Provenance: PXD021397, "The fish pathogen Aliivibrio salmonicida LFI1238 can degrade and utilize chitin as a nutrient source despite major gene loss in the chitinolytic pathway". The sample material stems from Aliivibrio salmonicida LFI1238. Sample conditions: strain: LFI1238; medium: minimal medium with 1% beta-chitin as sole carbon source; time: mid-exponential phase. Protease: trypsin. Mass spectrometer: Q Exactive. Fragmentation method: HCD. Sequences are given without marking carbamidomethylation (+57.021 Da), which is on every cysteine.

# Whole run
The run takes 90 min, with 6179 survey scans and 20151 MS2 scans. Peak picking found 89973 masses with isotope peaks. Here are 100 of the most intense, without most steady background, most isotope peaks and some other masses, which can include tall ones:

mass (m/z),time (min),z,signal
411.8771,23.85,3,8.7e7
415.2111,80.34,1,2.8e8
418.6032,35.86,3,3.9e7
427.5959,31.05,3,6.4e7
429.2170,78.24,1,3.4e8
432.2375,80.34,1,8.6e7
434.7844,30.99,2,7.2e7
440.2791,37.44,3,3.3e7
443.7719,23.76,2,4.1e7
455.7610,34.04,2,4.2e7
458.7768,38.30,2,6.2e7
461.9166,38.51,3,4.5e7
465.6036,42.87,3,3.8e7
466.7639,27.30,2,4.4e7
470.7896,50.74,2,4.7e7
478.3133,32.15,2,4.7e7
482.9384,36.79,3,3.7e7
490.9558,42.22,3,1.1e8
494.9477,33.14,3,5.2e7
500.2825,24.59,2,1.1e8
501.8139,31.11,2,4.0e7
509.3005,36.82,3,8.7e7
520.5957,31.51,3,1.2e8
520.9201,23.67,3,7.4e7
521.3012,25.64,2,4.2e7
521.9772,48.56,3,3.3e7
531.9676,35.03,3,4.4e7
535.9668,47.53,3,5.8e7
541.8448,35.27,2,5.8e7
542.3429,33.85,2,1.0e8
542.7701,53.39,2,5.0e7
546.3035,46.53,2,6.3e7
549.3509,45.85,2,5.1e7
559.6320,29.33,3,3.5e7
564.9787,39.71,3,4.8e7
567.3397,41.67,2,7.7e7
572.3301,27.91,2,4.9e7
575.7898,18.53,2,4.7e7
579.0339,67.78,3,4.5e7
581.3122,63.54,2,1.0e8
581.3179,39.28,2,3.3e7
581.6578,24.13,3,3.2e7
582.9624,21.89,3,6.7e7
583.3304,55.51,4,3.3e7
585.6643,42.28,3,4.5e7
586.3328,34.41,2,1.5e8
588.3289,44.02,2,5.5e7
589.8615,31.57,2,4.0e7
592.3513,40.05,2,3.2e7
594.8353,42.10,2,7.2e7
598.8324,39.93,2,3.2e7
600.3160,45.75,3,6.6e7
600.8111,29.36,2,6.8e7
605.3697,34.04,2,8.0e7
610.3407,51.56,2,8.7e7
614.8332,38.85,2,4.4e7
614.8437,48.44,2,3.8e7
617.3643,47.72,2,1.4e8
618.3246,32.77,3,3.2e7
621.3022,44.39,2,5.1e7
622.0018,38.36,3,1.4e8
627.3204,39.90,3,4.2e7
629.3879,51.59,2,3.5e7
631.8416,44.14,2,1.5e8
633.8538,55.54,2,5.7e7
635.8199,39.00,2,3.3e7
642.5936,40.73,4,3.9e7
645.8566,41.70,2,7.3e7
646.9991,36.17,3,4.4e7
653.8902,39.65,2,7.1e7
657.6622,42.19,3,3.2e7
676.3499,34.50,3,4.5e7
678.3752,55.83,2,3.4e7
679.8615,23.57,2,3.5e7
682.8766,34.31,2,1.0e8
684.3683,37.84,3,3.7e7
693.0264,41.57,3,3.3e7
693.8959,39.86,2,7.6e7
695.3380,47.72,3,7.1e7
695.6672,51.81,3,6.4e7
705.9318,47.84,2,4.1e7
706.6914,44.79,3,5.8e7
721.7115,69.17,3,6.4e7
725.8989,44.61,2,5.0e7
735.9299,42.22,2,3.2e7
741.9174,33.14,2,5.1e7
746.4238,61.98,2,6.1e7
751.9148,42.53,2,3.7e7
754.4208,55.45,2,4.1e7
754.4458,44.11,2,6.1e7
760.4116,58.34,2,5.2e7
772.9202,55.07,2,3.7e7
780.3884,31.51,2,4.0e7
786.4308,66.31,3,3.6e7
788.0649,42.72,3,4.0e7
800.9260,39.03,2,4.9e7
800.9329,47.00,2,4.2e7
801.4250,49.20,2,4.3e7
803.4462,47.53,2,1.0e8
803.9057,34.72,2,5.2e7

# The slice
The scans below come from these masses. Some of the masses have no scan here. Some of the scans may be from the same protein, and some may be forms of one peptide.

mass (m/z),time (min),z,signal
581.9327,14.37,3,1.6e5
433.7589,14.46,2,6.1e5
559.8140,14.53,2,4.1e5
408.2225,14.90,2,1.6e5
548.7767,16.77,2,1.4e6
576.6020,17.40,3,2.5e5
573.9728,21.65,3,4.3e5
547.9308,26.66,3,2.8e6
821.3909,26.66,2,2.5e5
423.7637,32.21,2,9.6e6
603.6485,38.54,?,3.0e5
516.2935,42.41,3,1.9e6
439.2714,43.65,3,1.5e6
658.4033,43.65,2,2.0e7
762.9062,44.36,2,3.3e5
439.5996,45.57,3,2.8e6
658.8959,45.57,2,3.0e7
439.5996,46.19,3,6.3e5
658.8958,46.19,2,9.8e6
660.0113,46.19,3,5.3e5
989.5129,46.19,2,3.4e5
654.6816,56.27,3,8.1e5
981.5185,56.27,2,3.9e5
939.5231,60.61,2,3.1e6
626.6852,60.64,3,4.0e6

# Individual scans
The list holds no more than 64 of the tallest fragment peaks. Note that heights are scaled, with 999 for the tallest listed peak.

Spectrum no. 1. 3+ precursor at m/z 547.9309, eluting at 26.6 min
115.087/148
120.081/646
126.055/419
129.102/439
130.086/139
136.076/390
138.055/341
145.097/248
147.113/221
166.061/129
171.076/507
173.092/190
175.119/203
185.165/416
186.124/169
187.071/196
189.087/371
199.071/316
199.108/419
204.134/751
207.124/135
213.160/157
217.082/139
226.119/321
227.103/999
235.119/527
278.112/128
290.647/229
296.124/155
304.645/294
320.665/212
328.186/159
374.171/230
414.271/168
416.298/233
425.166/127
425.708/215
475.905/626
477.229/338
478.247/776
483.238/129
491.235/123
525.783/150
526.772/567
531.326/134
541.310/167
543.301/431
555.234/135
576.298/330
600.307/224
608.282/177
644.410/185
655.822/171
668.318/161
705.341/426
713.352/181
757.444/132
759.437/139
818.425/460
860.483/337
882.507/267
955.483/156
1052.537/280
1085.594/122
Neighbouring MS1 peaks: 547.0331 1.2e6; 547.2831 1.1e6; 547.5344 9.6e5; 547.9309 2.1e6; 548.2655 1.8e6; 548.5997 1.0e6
Fragment matches: 120.081 is Imm-F | 129.102 is y1-18 | 130.086 is y1-17 | 147.113 is y1 | 186.124 is y2-18 | 189.087 is a2 | 199.071 is b2-18 | 204.134 is y2 | 217.082 is b2 | 296.124 is b3-18 | 374.171 is int. PEF | 425.166 is b4-18 | 475.905 is y13^3 | 477.229 is y5 | 478.247 is y9^2 | 526.772 is y10^2 | 576.298 is y6 | 600.307 is y11^2 | 608.282 is int. PEFPH | 655.822 is y12-18^2 | 705.341 is y7 | 713.352 is y13^2 | 818.425 is y8 | 955.483 is y9 | 1052.537 is y10
Proposed peptide: ESPEFPHLEVSGEGK
Assignment confidence: 99%
Protein: Exported protein (VSAL_I2545, B6EKP9)

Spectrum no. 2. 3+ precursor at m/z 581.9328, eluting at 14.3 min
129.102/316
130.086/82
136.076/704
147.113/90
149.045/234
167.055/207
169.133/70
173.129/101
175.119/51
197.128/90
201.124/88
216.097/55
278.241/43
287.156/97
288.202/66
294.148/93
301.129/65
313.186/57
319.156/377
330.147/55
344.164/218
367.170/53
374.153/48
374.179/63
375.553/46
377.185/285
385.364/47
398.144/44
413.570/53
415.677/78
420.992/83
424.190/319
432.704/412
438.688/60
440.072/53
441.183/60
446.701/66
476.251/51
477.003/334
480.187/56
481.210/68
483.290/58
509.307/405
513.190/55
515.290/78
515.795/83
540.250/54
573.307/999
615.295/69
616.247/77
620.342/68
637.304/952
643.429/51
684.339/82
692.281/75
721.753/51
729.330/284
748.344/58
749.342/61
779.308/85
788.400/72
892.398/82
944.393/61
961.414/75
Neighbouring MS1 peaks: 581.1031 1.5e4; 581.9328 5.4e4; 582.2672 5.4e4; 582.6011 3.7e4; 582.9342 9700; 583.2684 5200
Fragment matches: 129.102 is y1-18 | 130.086 is y1-17 | 136.076 is Imm-Y | 147.113 is y1 | 173.129 is a2 | 201.124 is b2 | 287.156 is y5-64^2 | 294.148 is y2 | 319.156 is y5^2 | 344.164 is int. PVM[Oxidation] | 377.185 is y3-64 | 441.183 is y3 | 446.701 is b7^2 | 476.251 is y4-64 | 481.210 is b8-18^2 | 540.250 is y4 | 573.307 is y5-64 | 615.295 is b5 | 637.304 is y5 | 729.330 is b6 | 748.344 is y6-17 | 788.400 is y7-64 | 892.398 is b7 | 961.414 is b8-18
Proposed peptide: ISYHNNYSQPVM[Oxidation]M[Oxidation]K
Assignment confidence: 99%
Protein: Exported protein (VSAL_I2545, B6EKP9)

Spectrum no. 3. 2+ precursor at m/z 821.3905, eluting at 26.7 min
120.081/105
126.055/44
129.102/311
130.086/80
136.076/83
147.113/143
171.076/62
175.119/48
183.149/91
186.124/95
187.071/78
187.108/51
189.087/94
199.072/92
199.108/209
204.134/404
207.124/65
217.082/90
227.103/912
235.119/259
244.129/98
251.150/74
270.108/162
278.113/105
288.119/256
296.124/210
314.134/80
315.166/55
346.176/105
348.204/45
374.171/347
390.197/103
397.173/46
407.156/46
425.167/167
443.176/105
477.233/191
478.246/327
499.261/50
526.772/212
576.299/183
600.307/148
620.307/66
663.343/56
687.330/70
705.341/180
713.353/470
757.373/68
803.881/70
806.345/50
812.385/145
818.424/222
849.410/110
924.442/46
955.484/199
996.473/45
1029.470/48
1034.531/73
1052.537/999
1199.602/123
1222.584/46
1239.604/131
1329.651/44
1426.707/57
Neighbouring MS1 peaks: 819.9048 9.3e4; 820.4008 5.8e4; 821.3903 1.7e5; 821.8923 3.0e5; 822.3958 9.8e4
The same neutral mass as scan 1, in a different charge state and at about the same time. Recurring here: scan 1's y7, y8, y9, y9^2, y10, y10^2, y11^2 and y13^2.
Fragment matches: 120.081 is Imm-F | 129.102 is y1-18 | 130.086 is y1-17 | 147.113 is y1 | 186.124 is y2-18 | 187.071 is int. GE | 187.108 is y2-17 | 189.087 is a2 | 199.072 is b2-18 | 199.108 is int. PE-28 | 204.134 is y2 | 207.124 is int. PH-28 | 217.082 is b2 | 227.103 is int. PE | 235.119 is int. PH | 244.129 is int. VSG | 251.150 is int. HL | 296.124 is b3-18 | 314.134 is b3 | 315.166 is y3-18 | 348.204 is int. PHL | 374.171 is int. PEF | 390.197 is y4 | 425.167 is b4-18 | 443.176 is b4 | 477.233 is y5 | 478.246 is y9^2 | 526.772 is y10^2 | 576.299 is y6 | 600.307 is y11^2 | 663.343 is int. PHLEVS | 687.330 is y7-18 | 705.341 is y7 | 713.353 is y13^2 | 806.345 is b7-18 | 812.385 is prec-18^2 | 818.424 is y8 | 955.484 is y9 | 1034.531 is y10-18 | 1052.537 is y10 | 1199.602 is y11
Proposed peptide: ESPEFPHLEVSGEGK
Assignment confidence: 99%
Protein: Exported protein (VSAL_I2545, B6EKP9)

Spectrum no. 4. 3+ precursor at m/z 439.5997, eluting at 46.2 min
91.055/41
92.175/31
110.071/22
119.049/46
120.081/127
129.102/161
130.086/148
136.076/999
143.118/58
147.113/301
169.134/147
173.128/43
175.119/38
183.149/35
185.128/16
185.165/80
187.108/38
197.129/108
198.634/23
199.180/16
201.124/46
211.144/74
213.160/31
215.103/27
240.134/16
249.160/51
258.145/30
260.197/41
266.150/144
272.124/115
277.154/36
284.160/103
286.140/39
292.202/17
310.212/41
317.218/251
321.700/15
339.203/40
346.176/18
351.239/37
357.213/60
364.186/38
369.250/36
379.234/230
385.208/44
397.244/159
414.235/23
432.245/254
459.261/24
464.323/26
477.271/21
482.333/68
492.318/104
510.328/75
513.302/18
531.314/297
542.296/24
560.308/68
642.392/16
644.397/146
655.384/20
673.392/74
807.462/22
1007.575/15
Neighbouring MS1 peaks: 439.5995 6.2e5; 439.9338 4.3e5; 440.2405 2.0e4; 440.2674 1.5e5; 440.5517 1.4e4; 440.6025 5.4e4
Fragment matches: 129.102 is y1-18 | 130.086 is y1-17 | 136.076 is Imm-Y | 147.113 is y1 | 169.134 is int. PV-28 | 173.128 is int. SI-28 | 183.149 is a2 | 185.165 is int. LV-28 | 187.108 is int. VS | 197.129 is int. PV | 201.124 is int. SI | 211.144 is b2 | 213.160 is int. LV | 215.103 is int. VN[Deamidated] | 249.160 is int. IY-28 | 260.197 is y2 | 266.150 is int. PVS-18 | 272.124 is int. VN[Deamidated]G | 277.154 is int. IY | 284.160 is int. PVS | 286.140 is int. N[Deamidated]GI | 292.202 is b3-18 | 310.212 is b3 | 317.218 is y3 | 346.176 is int. SIY-18 | 364.186 is int. SIY | 369.250 is a4 | 379.234 is b4-18 | 385.208 is int. LVN[Deamidated]G | 397.244 is b4 | 414.235 is y4-18 | 432.245 is y4 | 477.271 is int. SIYL | 482.333 is a5 | 492.318 is b5-18 | 510.328 is b5 | 531.314 is y5 | 560.308 is int. PVSIY | 644.397 is y6 | 655.384 is b6-18 | 673.392 is b6 | 807.462 is y7 | 1007.575 is y9
Proposed peptide: IPVSIYLVN[Deamidated]GIK
Assignment confidence: 99%
Protein: RNA-binding protein Hfq (hfq, B6EMQ7)

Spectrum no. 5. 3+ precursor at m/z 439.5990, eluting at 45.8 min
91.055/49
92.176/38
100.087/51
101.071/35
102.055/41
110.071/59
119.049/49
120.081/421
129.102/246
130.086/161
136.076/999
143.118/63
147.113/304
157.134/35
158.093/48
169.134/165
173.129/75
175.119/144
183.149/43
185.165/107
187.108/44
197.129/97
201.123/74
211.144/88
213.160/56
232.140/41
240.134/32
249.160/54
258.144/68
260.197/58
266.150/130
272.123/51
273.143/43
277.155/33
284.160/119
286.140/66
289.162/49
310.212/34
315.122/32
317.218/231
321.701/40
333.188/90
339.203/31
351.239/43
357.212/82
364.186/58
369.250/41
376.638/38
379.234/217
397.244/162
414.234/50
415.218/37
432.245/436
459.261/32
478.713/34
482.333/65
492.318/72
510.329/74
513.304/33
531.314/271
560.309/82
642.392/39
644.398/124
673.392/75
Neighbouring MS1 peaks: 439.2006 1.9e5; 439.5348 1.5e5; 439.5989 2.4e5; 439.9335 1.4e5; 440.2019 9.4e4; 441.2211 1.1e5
Same precursor as scan 4 and at about the same time. Shared peaks include that scan's b5, b6, y1, y2, y3, y4, y5 and y6.
Fragment matches: 129.102 is y1-18 | 130.086 is y1-17 | 136.076 is Imm-Y | 147.113 is y1 | 169.134 is int. PV-28 | 173.129 is int. SI-28 | 183.149 is a2 | 185.165 is int. LV-28 | 187.108 is int. VS | 197.129 is int. PV | 201.123 is int. SI | 211.144 is b2 | 213.160 is int. LV | 249.160 is int. IY-28 | 260.197 is y2 | 266.150 is int. PVS-18 | 272.123 is int. VN[Deamidated]G | 277.155 is int. IY | 284.160 is int. PVS | 286.140 is int. N[Deamidated]GI | 310.212 is b3 | 317.218 is y3 | 364.186 is int. SIY | 369.250 is a4 | 379.234 is b4-18 | 397.244 is b4 | 414.234 is y4-18 | 415.218 is y4-17 | 432.245 is y4 | 482.333 is a5 | 492.318 is b5-18 | 510.329 is b5 | 531.314 is y5 | 560.309 is int. PVSIY | 644.398 is y6 | 673.392 is b6
Proposed peptide: IPVSIYLVN[Deamidated]GIK
Assignment confidence: 99%
Protein: RNA-binding protein Hfq (hfq, B6EMQ7)

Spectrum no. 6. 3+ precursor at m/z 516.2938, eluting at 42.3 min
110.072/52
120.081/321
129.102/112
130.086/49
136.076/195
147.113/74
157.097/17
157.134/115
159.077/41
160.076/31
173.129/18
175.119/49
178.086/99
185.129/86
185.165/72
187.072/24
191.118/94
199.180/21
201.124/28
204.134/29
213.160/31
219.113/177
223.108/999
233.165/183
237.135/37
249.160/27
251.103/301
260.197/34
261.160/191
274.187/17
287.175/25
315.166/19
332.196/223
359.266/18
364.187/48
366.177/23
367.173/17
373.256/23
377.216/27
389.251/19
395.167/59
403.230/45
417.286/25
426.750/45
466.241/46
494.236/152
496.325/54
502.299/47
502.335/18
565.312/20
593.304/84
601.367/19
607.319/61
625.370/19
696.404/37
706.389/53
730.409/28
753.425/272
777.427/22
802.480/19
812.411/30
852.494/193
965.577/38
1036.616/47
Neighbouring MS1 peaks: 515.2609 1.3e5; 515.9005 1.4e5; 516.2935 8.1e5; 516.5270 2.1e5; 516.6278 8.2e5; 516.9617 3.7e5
Fragment matches: 110.072 is Imm-H | 120.081 is Imm-F | 129.102 is y1-18 | 130.086 is y1-17 | 136.076 is Imm-Y | 147.113 is y1 | 157.097 is int. VG | 157.134 is int. AI-28 | 185.129 is int. AI | 185.165 is int. IV-28 | 191.118 is int. FA-28 | 213.160 is int. IV | 219.113 is int. FA | 223.108 is a2 | 233.165 is int. LF-28 | 237.135 is int. HV | 251.103 is b2 | 260.197 is y2 | 261.160 is int. LF | 332.196 is int. LFA | 359.266 is y3 | 364.187 is b3 | 366.177 is int. EHV | 377.216 is y7^2 | 395.167 is int. GAEH | 426.750 is y8^2 | 496.325 is y4 | 625.370 is y5 | 696.404 is y6 | 753.425 is y7 | 852.494 is y8 | 965.577 is y9 | 1036.616 is y10
Proposed peptide: SYLFAIVGAEHVLK
Assignment confidence: 99%
Protein: Ubiquinone biosynthesis O-methyltransferase (ubiG, B6EN42)

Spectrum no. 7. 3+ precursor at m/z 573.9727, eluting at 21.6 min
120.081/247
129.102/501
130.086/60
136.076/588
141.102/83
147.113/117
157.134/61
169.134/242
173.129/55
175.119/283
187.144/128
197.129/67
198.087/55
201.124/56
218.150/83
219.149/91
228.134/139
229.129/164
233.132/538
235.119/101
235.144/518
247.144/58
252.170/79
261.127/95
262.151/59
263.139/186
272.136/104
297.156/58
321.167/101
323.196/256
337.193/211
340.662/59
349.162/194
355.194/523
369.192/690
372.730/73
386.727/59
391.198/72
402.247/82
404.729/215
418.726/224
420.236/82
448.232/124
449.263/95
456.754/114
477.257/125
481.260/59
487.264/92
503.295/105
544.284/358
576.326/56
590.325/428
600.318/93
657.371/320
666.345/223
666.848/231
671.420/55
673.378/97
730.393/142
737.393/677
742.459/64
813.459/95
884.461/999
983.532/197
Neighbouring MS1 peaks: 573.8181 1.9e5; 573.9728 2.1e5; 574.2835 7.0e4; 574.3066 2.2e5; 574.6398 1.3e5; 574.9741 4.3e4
Fragment matches: 120.081 is Imm-F | 175.119 is y1 | 197.129 is b2-64 | 219.149 is int. VF-28 | 228.134 is int. LN | 233.132 is a2 | 247.144 is int. VF | 261.127 is b2 | 272.136 is y2-17 | 349.162 is int. PGGH | 369.192 is b7^2 | 402.247 is y3 | 418.726 is b8^2 | 448.232 is int. PGGHV | 487.264 is y13^3 | 503.295 is y4 | 590.325 is y5 | 600.318 is b6 | 666.345 is y12^2 | 666.848 is y12^2 iso1 | 673.378 is b7-64 | 730.393 is y13^2 | 737.393 is y6 | 884.461 is y7
Proposed peptide: M[Oxidation]IKPGGHVFFSTLNR
Assignment confidence: 99%
Protein: Ubiquinone biosynthesis O-methyltransferase (ubiG, B6EN42)

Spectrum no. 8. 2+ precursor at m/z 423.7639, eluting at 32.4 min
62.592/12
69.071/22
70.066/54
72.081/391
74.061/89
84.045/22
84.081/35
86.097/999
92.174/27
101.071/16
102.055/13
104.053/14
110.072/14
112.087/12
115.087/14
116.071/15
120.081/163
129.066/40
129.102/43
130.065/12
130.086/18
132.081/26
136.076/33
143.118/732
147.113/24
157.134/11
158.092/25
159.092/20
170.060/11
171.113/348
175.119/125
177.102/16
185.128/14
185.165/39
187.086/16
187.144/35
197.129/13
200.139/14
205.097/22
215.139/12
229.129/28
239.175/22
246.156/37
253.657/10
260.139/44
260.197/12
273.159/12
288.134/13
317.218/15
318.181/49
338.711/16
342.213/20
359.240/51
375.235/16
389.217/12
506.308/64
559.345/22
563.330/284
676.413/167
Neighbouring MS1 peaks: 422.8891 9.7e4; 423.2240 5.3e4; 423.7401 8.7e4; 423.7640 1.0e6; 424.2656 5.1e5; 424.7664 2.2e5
Fragment matches: 72.081 is Imm-V | 86.097 is Imm-L/I | 112.087 is Imm-R-17 | 120.081 is Imm-F | 143.118 is a2 | 157.134 is int. LA-28 | 158.092 is y1-17 | 171.113 is b2 | 175.119 is y1 | 177.102 is int. GF-28 | 185.128 is int. LA | 205.097 is int. GF | 229.129 is y2-17 | 246.156 is y2 | 253.657 is y4^2 | 318.181 is int. IGF | 338.711 is y6^2 | 342.213 is y3-17 | 359.240 is y3 | 389.217 is int. GFLA | 506.308 is y4 | 563.330 is y5 | 676.413 is y6
Proposed peptide: AVIGFLAR
Assignment confidence: 99%
Protein: Exported protein (VSAL_I2545, B6EKP9)

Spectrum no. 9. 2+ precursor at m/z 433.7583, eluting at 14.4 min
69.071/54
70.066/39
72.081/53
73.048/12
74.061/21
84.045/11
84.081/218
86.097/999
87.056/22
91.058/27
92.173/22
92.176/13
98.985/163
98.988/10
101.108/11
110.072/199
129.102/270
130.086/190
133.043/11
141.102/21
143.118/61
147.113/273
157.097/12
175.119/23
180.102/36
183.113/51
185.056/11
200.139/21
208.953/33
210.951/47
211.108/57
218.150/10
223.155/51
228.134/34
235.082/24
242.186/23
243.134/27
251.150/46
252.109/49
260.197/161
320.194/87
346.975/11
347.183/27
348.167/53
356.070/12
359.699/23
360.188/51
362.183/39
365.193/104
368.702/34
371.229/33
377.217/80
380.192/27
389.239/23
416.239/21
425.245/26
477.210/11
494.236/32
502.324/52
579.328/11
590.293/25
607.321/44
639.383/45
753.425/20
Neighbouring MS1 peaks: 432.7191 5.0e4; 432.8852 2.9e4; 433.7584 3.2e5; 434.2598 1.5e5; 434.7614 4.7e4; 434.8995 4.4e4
Fragment matches: 84.045 is Imm-E-18 | 84.081 is Imm-K-17 | 86.097 is Imm-L/I | 87.056 is Imm-N | 101.108 is Imm-K | 110.072 is Imm-H | 129.102 is y1-18 | 130.086 is y1-17 | 147.113 is y1 | 200.139 is a2 | 211.108 is b2-17 | 223.155 is int. HI-28 | 228.134 is b2 | 242.186 is y2-18 | 243.134 is int. IE | 251.150 is int. HI | 252.109 is int. NH | 260.197 is y2 | 320.194 is y5^2 | 347.183 is b3-18 | 348.167 is b3-17 | 362.183 is int. HIE-18 | 365.193 is b3 | 368.702 is y6-17^2 | 371.229 is y3-18 | 377.217 is y6^2 | 380.192 is int. HIE | 389.239 is y3 | 425.245 is prec-17^2 | 494.236 is int. NHIE | 502.324 is y4 | 579.328 is a5 | 590.293 is b5-17 | 607.321 is b5 | 639.383 is y5 | 753.425 is y6
Proposed peptide: INHIELK
Assignment confidence: 99%
Protein: Exported protein (VSAL_I2545, B6EKP9)

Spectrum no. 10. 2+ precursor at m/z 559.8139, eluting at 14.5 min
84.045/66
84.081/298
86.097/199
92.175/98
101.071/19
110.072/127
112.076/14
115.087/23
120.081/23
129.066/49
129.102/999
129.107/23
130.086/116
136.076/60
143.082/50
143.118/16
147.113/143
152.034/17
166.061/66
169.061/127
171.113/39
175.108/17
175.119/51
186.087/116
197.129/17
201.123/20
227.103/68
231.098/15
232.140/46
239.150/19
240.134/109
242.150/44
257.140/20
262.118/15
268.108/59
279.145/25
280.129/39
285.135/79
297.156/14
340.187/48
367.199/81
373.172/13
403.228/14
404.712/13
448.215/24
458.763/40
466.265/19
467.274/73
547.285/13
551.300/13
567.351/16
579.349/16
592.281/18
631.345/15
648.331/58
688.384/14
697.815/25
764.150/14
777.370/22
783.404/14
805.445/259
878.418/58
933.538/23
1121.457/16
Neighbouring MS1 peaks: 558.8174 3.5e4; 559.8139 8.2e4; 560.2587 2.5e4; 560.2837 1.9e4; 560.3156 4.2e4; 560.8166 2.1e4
Fragment matches: 84.045 is Imm-E-18 | 84.081 is Imm-K-17 | 86.097 is Imm-L/I | 101.071 is Imm-Q | 129.102 is y1-18 | 130.086 is y1-17 | 136.076 is Imm-Y | 147.113 is y1 | 169.061 is b2-17 | 186.087 is b2 | 297.156 is b3-17 | 340.187 is int. PEL | 367.199 is y3 | 403.228 is y7^2 | 458.763 is y8-17^2 | 466.265 is y4 | 467.274 is y8^2 | 551.300 is prec-17^2 | 579.349 is y5 | 805.445 is y7 | 933.538 is y8
Proposed peptide: GQKPELVGYK
Assignment confidence: 99%
Protein: Exported protein (VSAL_I2545, B6EKP9)

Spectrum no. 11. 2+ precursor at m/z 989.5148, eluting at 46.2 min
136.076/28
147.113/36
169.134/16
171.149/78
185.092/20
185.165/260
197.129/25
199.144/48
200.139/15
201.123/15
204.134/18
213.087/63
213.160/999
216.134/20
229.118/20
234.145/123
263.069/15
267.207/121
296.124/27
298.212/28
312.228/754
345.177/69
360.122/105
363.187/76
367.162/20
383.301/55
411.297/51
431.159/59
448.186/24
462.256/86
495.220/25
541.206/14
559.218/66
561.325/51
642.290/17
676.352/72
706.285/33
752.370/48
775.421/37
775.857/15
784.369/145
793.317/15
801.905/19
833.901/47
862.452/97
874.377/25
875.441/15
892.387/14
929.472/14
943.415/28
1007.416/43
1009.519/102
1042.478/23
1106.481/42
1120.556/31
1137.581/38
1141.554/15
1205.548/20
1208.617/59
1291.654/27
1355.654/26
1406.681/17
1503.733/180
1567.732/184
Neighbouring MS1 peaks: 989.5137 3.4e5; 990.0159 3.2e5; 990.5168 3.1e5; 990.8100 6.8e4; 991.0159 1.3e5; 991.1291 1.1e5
Fragment matches: 147.113 is y1 | 169.134 is int. VP-28 | 171.149 is int. VV-28 | 185.092 is int. PD-28 | 185.165 is a2 | 197.129 is int. VP | 199.144 is int. VV | 201.123 is int. VE-28 | 213.087 is int. PD | 213.160 is b2 | 216.134 is y2-18 | 229.118 is int. VE | 234.145 is y2 | 263.069 is int. DM[Oxidation] | 312.228 is b3 | 345.177 is y3-18 | 360.122 is int. PDM[Oxidation] | 363.187 is y3 | 383.301 is a4 | 411.297 is b4 | 431.159 is int. PDM[Oxidation]A | 462.256 is y4 | 559.218 is int. PDM[Oxidation]AQ | 561.325 is y5 | 676.352 is y6 | 706.285 is int. PDM[Oxidation]AQF | 752.370 is y14-64^2 | 775.421 is y7 | 775.857 is y14-17^2 | 784.369 is y14^2 | 801.905 is y15-64^2 | 833.901 is y15^2 | 862.452 is y8 | 1009.519 is y9 | 1120.556 is y10-17 | 1137.581 is y10 | 1208.617 is y11 | 1291.654 is y12-64 | 1355.654 is y12 | 1406.681 is y13-64 | 1503.733 is y14-64 | 1567.732 is y14
Proposed peptide: VLVVPDM[Oxidation]AQFSVDVVESK
Assignment confidence: 99%
Protein: Exported protein (VSAL_I2545, B6EKP9)

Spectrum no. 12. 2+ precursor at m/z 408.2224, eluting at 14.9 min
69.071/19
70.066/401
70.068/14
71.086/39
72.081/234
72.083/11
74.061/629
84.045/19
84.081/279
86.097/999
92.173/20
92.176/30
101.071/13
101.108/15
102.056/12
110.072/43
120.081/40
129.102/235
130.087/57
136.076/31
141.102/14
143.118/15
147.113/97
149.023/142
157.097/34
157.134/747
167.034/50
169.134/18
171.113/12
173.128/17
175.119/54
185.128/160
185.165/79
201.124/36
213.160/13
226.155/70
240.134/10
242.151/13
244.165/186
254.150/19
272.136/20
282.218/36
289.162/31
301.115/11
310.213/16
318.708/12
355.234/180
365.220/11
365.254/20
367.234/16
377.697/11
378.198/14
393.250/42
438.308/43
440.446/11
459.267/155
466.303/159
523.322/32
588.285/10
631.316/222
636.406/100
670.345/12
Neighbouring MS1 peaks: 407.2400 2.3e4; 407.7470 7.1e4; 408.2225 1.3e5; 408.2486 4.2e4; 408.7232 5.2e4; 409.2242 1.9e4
Fragment matches: 86.097 is Imm-L/I | 157.134 is a2 | 175.119 is y1 | 185.128 is b2 | 242.151 is b3 | 272.136 is y2-17 | 289.162 is y2 | 459.267 is y4 | 631.316 is y6
Proposed peptide: ALGDGINR
Assignment confidence: 98%
Protein: Exported protein (VSAL_I2545, B6EKP9)

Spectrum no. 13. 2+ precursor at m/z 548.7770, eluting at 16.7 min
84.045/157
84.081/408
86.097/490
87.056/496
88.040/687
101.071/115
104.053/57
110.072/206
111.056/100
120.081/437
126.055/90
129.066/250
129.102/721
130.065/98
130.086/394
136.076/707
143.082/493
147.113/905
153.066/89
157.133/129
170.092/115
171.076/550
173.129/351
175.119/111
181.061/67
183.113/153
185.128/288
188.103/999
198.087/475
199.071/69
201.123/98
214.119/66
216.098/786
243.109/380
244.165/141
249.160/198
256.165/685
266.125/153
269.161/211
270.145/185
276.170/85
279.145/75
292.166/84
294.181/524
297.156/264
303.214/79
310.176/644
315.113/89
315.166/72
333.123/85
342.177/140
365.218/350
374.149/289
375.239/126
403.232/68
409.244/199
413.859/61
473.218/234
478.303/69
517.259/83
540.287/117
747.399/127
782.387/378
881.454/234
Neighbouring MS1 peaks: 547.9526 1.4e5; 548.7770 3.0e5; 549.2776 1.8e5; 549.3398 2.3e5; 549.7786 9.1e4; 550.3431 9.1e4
Fragment matches: 84.045 is Imm-Q-17 | 84.081 is Imm-K-17 | 87.056 is a1 | 101.071 is Imm-Q | 104.053 is Imm-M | 129.102 is y1-18 | 130.086 is y1-17 | 136.076 is Imm-Y | 147.113 is y1 | 188.103 is a2 | 198.087 is b2-18 | 199.071 is b2-17 | 216.098 is b2 | 292.166 is y2-18 | 297.156 is b3-18 | 310.176 is y2 | 315.166 is b3 | 342.177 is int. VNQ | 374.149 is int. NQM | 409.244 is y3 | 473.218 is int. VNQM | 540.287 is y4 | 782.387 is y6 | 881.454 is y7
Proposed peptide: NTVNQMVYK
Assignment confidence: 99%
Protein: RNA-binding protein Hfq (hfq, B6EMQ7)

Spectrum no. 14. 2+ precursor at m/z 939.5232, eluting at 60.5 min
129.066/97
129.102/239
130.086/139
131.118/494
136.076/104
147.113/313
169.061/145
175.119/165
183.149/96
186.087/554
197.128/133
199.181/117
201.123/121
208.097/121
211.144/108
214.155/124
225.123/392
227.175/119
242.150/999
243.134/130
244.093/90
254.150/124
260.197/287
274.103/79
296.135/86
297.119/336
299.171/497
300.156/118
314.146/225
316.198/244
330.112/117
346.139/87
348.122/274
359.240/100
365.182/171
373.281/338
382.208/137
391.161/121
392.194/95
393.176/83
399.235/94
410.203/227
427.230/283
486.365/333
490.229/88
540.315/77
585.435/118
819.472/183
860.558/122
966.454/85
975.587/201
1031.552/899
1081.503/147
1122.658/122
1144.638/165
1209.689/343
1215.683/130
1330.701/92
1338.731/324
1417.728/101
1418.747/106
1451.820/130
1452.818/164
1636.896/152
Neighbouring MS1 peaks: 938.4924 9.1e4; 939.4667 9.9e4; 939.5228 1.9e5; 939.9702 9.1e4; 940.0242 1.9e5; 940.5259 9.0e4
Fragment matches: 129.102 is y1-18 | 130.086 is y1-17 | 147.113 is y1 | 186.087 is int. QG | 199.181 is int. IL-28 | 214.155 is a2 | 225.123 is b2-17 | 227.175 is int. IL | 242.150 is b2 | 243.134 is int. IE | 244.093 is int. DQ | 260.197 is y2 | 299.171 is b3 | 314.146 is int. QGQ | 373.281 is y3 | 391.161 is int. FDQ | 399.235 is a4 | 410.203 is b4-17 | 427.230 is b4 | 486.365 is y4 | 490.229 is int. DQFV | 540.315 is b5 | 585.435 is y5 | 860.558 is y7 | 975.587 is y8 | 1122.658 is y9 | 1209.689 is y10 | 1338.731 is y11 | 1451.820 is y12 | 1452.818 is y12 iso1 | 1636.896 is y14
Proposed peptide: LQGQIESFDQFVILLK
Assignment confidence: 99%
Protein: RNA-binding protein Hfq (hfq, B6EMQ7)

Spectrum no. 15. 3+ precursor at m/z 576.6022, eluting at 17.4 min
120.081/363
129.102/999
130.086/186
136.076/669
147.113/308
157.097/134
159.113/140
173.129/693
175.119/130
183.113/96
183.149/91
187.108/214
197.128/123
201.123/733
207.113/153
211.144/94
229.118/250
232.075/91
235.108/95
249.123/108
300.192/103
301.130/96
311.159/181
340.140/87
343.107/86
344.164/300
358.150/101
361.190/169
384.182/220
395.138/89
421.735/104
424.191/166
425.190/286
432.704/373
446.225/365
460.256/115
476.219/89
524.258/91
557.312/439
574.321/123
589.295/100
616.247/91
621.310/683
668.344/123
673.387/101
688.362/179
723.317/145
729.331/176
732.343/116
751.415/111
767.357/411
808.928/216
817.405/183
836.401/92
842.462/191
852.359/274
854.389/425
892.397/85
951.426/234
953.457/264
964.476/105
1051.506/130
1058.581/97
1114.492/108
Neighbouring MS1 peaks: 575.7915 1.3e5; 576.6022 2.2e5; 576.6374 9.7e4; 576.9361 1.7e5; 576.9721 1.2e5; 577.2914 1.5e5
Relative to scan 2, this peptide measures about 15.99 Da lighter. Shared peaks include scan 2's b2, b6, b7 and y1. Moved by the same mass, divided by the ion's charge: scan 2's y3 to 425.190, y4 to 524.258, y5 to 621.310, y5^2 to 311.159.
Fragment matches: 129.102 is y1-18 | 130.086 is y1-17 | 136.076 is Imm-Y | 147.113 is y1 | 173.129 is a2 | 183.113 is b2-18 | 201.123 is b2 | 311.159 is y5^2 | 361.190 is y3-64 | 425.190 is y3 | 460.256 is y4-64 | 524.258 is y4 | 557.312 is y5-64 | 621.310 is y5 | 729.331 is b6 | 732.343 is y6-17 | 836.401 is y7 | 892.397 is b7
Proposed peptide: ISYHNNYSQPVMM[Oxidation]K
Assignment confidence: 55%
Other candidates: ISYHNNYSQPVM[Oxidation]MK - 40%
These differ only in where the modification sits.
Protein: Exported protein (VSAL_I2545, B6EKP9)
Further peaks fit a co-eluting peptide: IDSDKLSGLQVKPSDK/3 at m/z 577.32, with 229.118 is b2 | 446.225 is y4 | 574.321 is y5 | 673.387 is y6 | 1058.581 is y10

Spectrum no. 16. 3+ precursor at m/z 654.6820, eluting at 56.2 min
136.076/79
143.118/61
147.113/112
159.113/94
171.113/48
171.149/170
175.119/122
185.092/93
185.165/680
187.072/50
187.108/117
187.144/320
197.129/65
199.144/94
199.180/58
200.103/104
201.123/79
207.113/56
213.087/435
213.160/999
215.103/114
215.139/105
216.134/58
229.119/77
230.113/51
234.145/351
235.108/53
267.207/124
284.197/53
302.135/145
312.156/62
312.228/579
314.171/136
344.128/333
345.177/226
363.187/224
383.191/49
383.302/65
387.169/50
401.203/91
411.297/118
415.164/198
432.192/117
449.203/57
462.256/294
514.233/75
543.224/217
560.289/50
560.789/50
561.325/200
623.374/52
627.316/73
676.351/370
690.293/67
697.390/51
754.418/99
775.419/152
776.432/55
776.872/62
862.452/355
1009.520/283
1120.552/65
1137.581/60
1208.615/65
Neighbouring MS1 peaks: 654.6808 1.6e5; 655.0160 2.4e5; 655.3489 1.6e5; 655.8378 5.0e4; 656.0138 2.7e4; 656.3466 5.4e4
Compared with scan 11, the neutral mass is about 15.99 Da lighter. Recurring here: that scan's y4, y5, y6, y7, y8, y9, y10 and y11.
Fragment matches: 147.113 is y1 | 159.113 is int. SV-28 | 171.149 is int. VV-28 | 185.092 is int. PD-28 | 185.165 is a2 | 187.108 is int. SV | 197.129 is int. VP | 199.144 is int. VV | 200.103 is int. AQ | 201.123 is int. VE-28 | 207.113 is int. FS-28 | 213.087 is int. PD | 213.160 is b2 | 215.103 is int. VD | 216.134 is y2-18 | 229.119 is int. VE | 234.145 is y2 | 235.108 is int. FS | 302.135 is int. SVD | 312.156 is int. VPD | 312.228 is b3 | 314.171 is int. VDV | 344.128 is int. PDM | 345.177 is y3-18 | 363.187 is y3 | 383.302 is a4 | 401.203 is int. SVDV | 411.297 is b4 | 415.164 is int. PDMA | 449.203 is int. FSVD | 462.256 is y4 | 543.224 is int. PDMAQ | 560.289 is y10-18^2 | 560.789 is y10-18^2 iso1 | 561.325 is y5 | 623.374 is b6 | 676.351 is y6 | 690.293 is int. PDMAQF | 754.418 is b7 | 775.419 is y7 | 862.452 is y8 | 1009.520 is y9 | 1120.552 is y10-17 | 1137.581 is y10 | 1208.615 is y11
Proposed peptide: VLVVPDMAQFSVDVVESK
Assignment confidence: 99%
Protein: Exported protein (VSAL_I2545, B6EKP9)

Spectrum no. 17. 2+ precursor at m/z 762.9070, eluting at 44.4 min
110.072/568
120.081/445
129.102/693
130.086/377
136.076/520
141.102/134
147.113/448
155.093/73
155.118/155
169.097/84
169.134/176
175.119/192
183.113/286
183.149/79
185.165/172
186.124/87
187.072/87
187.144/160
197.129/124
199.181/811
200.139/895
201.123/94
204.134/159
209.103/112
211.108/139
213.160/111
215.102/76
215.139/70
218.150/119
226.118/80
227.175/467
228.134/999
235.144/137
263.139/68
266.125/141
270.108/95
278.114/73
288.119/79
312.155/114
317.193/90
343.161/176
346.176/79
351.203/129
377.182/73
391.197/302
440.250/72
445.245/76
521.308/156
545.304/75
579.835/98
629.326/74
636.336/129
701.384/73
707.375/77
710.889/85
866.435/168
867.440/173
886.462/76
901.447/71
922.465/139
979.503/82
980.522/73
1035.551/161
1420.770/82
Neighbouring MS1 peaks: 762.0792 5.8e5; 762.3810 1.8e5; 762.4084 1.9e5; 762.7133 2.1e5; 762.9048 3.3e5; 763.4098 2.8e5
Fragment matches: 120.081 is Imm-F | 129.102 is y1-18 | 130.086 is y1-17 | 136.076 is Imm-Y | 147.113 is y1 | 185.165 is int. VL-28 | 186.124 is y2-18 | 187.072 is int. AN[Deamidated] | 187.144 is int. LT-28 | 197.129 is int. LT-18 | 200.139 is a2 | 204.134 is y2 | 211.108 is b2-17 | 213.160 is int. VL | 215.139 is int. LT | 228.134 is b2 | 235.144 is int. YV-28 | 263.139 is int. YV | 278.114 is int. NY | 351.203 is y3 | 377.182 is int. NYV | 391.197 is b3 | 521.308 is y5 | 636.336 is y6 | 707.375 is y7 | 922.465 is y9 | 1035.551 is y10
Proposed peptide: LNYVLTNAN[Deamidated]GLFGK
Assignment confidence: 99%
Protein: Ubiquinone biosynthesis O-methyltransferase (ubiG, B6EN42)

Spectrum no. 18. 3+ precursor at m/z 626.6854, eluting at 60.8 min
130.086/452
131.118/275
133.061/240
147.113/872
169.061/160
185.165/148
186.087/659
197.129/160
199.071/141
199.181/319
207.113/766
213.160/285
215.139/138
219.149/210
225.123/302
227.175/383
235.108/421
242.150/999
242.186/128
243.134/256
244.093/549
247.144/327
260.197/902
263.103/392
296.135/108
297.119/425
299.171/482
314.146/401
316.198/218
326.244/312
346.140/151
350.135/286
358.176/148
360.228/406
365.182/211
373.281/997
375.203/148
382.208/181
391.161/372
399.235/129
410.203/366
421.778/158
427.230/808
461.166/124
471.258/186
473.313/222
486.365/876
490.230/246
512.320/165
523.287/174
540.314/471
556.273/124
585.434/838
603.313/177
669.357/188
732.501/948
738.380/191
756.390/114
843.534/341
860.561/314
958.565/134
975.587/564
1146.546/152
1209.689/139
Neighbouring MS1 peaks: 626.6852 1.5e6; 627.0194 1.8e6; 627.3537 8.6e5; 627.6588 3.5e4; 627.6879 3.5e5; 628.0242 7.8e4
Same neutral mass as scan 14, at another charge and at about the same time. Shared peaks include scan 14's y1, y2, y3, y4, y5, y7, y8 and y10.
Fragment matches: 130.086 is y1-17 | 147.113 is y1 | 185.165 is int. VI-28 | 186.087 is int. QG | 199.181 is int. IL-28 | 207.113 is int. SF-28 | 213.160 is int. VI | 215.139 is int. IE-28 | 219.149 is int. FV-28 | 225.123 is b2-17 | 227.175 is int. IL | 235.108 is int. SF | 242.150 is b2 | 242.186 is y2-18 | 243.134 is int. IE | 244.093 is int. DQ | 247.144 is int. FV | 260.197 is y2 | 263.103 is int. FD | 299.171 is b3 | 314.146 is int. QGQ | 326.244 is int. VIL | 350.135 is int. SFD | 360.228 is int. FVI | 373.281 is y3 | 375.203 is int. QFV | 391.161 is int. FDQ | 399.235 is a4 | 410.203 is b4-17 | 427.230 is b4 | 473.313 is int. FVIL | 486.365 is y4 | 490.230 is int. DQFV | 512.320 is a5 | 523.287 is b5-17 | 540.314 is b5 | 585.434 is y5 | 669.357 is b6 | 732.501 is y6 | 738.380 is b7-18 | 756.390 is b7 | 843.534 is y7-17 | 860.561 is y7 | 958.565 is y8-17 | 975.587 is y8 | 1146.546 is b10 | 1209.689 is y10
Proposed peptide: LQGQIESFDQFVILLK
Assignment confidence: 99%
Protein: RNA-binding protein Hfq (hfq, B6EMQ7)

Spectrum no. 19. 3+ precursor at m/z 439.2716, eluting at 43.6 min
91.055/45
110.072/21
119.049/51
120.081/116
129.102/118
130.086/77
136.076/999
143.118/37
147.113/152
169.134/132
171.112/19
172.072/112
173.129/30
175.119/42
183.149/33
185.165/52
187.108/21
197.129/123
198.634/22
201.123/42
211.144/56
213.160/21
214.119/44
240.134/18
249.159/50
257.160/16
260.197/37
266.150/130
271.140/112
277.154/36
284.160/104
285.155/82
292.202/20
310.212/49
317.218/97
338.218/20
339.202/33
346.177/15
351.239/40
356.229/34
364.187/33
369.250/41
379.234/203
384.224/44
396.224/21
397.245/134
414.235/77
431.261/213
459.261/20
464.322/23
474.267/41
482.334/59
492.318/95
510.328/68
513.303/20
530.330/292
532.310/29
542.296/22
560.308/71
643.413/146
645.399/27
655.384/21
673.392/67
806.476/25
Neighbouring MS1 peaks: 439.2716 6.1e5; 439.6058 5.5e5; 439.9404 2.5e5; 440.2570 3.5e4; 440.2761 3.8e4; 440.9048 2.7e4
Relative to scan 5, this peptide measures about 0.98 Da lighter. The peaks in common include scan 5's b2, b3, b4, b5, b6, y1, y2 and y3. Shifted by that mass: that scan's y4 to 431.261, y5 to 530.330, y6 to 643.413.
Fragment matches: 129.102 is y1-18 | 130.086 is y1-17 | 136.076 is Imm-Y | 143.118 is int. GI-28 | 147.113 is y1 | 169.134 is int. PV-28 | 171.112 is int. GI | 172.072 is int. NG | 173.129 is int. SI-28 | 183.149 is a2 | 185.165 is int. LV-28 | 187.108 is int. VS | 197.129 is int. PV | 201.123 is int. SI | 211.144 is b2 | 213.160 is int. LV | 214.119 is int. VN | 249.159 is int. IY-28 | 260.197 is y2 | 266.150 is int. PVS-18 | 271.140 is int. VNG | 277.154 is int. IY | 284.160 is int. PVS | 285.155 is int. NGI | 292.202 is b3-18 | 310.212 is b3 | 317.218 is y3 | 346.177 is int. SIY-18 | 364.187 is int. SIY | 369.250 is a4 | 379.234 is b4-18 | 384.224 is int. LVNG | 397.245 is b4 | 414.235 is y4-17 | 431.261 is y4 | 482.334 is a5 | 492.318 is b5-18 | 510.328 is b5 | 513.303 is y5-17 | 530.330 is y5 | 560.308 is int. PVSIY | 643.413 is y6 | 645.399 is a6 | 655.384 is b6-18 | 673.392 is b6 | 806.476 is y7
Proposed peptide: IPVSIYLVNGIK
Assignment confidence: 99%
Protein: RNA-binding protein Hfq (hfq, B6EMQ7)

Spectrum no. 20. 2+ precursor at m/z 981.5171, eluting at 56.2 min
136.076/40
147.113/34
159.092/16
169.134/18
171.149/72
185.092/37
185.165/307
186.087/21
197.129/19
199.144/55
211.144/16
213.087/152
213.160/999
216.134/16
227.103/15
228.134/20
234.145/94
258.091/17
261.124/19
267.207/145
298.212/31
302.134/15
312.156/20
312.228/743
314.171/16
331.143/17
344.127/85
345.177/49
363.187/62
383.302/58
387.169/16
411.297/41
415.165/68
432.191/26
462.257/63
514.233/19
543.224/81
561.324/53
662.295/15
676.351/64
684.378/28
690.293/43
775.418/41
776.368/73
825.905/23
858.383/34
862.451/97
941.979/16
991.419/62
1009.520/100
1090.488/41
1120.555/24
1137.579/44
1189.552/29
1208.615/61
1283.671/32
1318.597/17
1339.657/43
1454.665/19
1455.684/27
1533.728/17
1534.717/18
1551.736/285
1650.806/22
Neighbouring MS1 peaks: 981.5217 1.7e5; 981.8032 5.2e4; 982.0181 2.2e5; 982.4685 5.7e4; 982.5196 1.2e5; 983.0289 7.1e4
The same neutral mass as scan 16, at another charge and at about the same time. Recurring here: scan 16's y4, y5, y6, y7, y8, y9, y10 and y11.
Fragment matches: 147.113 is y1 | 169.134 is int. VP-28 | 171.149 is int. VV-28 | 185.092 is int. PD-28 | 185.165 is a2 | 197.129 is int. VP | 199.144 is int. VV | 213.087 is int. PD | 213.160 is b2 | 216.134 is y2-18 | 234.145 is y2 | 302.134 is int. SVD | 312.156 is int. VPD | 312.228 is b3 | 314.171 is int. VDV | 331.143 is int. MAQ | 344.127 is int. PDM | 345.177 is y3-18 | 363.187 is y3 | 383.302 is a4 | 411.297 is b4 | 415.165 is int. PDMA | 462.257 is y4 | 543.224 is int. PDMAQ | 561.324 is y5 | 676.351 is y6 | 690.293 is int. PDMAQF | 775.418 is y7 | 776.368 is y14^2 | 825.905 is y15^2 | 862.451 is y8 | 1009.520 is y9 | 1120.555 is y10-17 | 1137.579 is y10 | 1208.615 is y11 | 1339.657 is y12 | 1533.728 is y14-18 | 1534.717 is y14-17 | 1551.736 is y14 | 1650.806 is y15
Proposed peptide: VLVVPDMAQFSVDVVESK
Assignment confidence: 99%
Protein: Exported protein (VSAL_I2545, B6EKP9)

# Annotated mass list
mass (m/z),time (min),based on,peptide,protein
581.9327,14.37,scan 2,ISYHNNYSQPVM[Oxidation]M[Oxidation]K,Exported protein (B6EKP9)
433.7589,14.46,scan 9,INHIELK,Exported protein (B6EKP9)
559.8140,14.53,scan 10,GQKPELVGYK,Exported protein (B6EKP9)
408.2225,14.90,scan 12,ALGDGINR,Exported protein (B6EKP9)
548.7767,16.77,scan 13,NTVNQMVYK,hfq
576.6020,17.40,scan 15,ISYHNNYSQPVMM[Oxidation]K (site uncertain),Exported protein (B6EKP9)
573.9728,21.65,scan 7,M[Oxidation]IKPGGHVFFSTLNR,ubiG
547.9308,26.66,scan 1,ESPEFPHLEVSGEGK,Exported protein (B6EKP9)
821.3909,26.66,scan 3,ESPEFPHLEVSGEGK,Exported protein (B6EKP9)
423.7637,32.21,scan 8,AVIGFLAR,Exported protein (B6EKP9)
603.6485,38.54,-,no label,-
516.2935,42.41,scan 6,SYLFAIVGAEHVLK,ubiG
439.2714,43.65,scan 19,IPVSIYLVNGIK,hfq
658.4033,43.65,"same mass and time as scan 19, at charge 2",IPVSIYLVNGIK,hfq
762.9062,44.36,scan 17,LNYVLTNAN[Deamidated]GLFGK,ubiG
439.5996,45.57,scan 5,IPVSIYLVN[Deamidated]GIK,hfq
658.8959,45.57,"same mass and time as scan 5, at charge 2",IPVSIYLVN[Deamidated]GIK,hfq
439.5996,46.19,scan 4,IPVSIYLVN[Deamidated]GIK,hfq
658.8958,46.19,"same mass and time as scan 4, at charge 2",IPVSIYLVN[Deamidated]GIK,hfq
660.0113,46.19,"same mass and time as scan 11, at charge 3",VLVVPDM[Oxidation]AQFSVDVVESK,Exported protein (B6EKP9)
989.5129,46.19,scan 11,VLVVPDM[Oxidation]AQFSVDVVESK,Exported protein (B6EKP9)
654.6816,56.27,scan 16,VLVVPDMAQFSVDVVESK,Exported protein (B6EKP9)
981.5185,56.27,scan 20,VLVVPDMAQFSVDVVESK,Exported protein (B6EKP9)
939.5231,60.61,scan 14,LQGQIESFDQFVILLK,hfq
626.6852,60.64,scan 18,LQGQIESFDQFVILLK,hfq

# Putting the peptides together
- Scans 1, 2, 3, 8, 9, 10, 11, 12, 15, 16 and 20: 7 peptides of Exported protein (VSAL_I2545, B6EKP9). These scans cover residues 21-53, 66-73, 100-109, 131-145 and 185-198 of its 231 residues.
- Scans 4, 5, 13, 14, 18 and 19: 3 peptides of RNA-binding protein Hfq (hfq, B6EMQ7). These scans cover residues 20-56 of its 88 residues.
- Scans 6, 7 and 17: 3 peptides of Ubiquinone biosynthesis O-methyltransferase (ubiG, B6EN42). These scans cover residues 47-60, 150-164 and 168-181 of its 241 residues.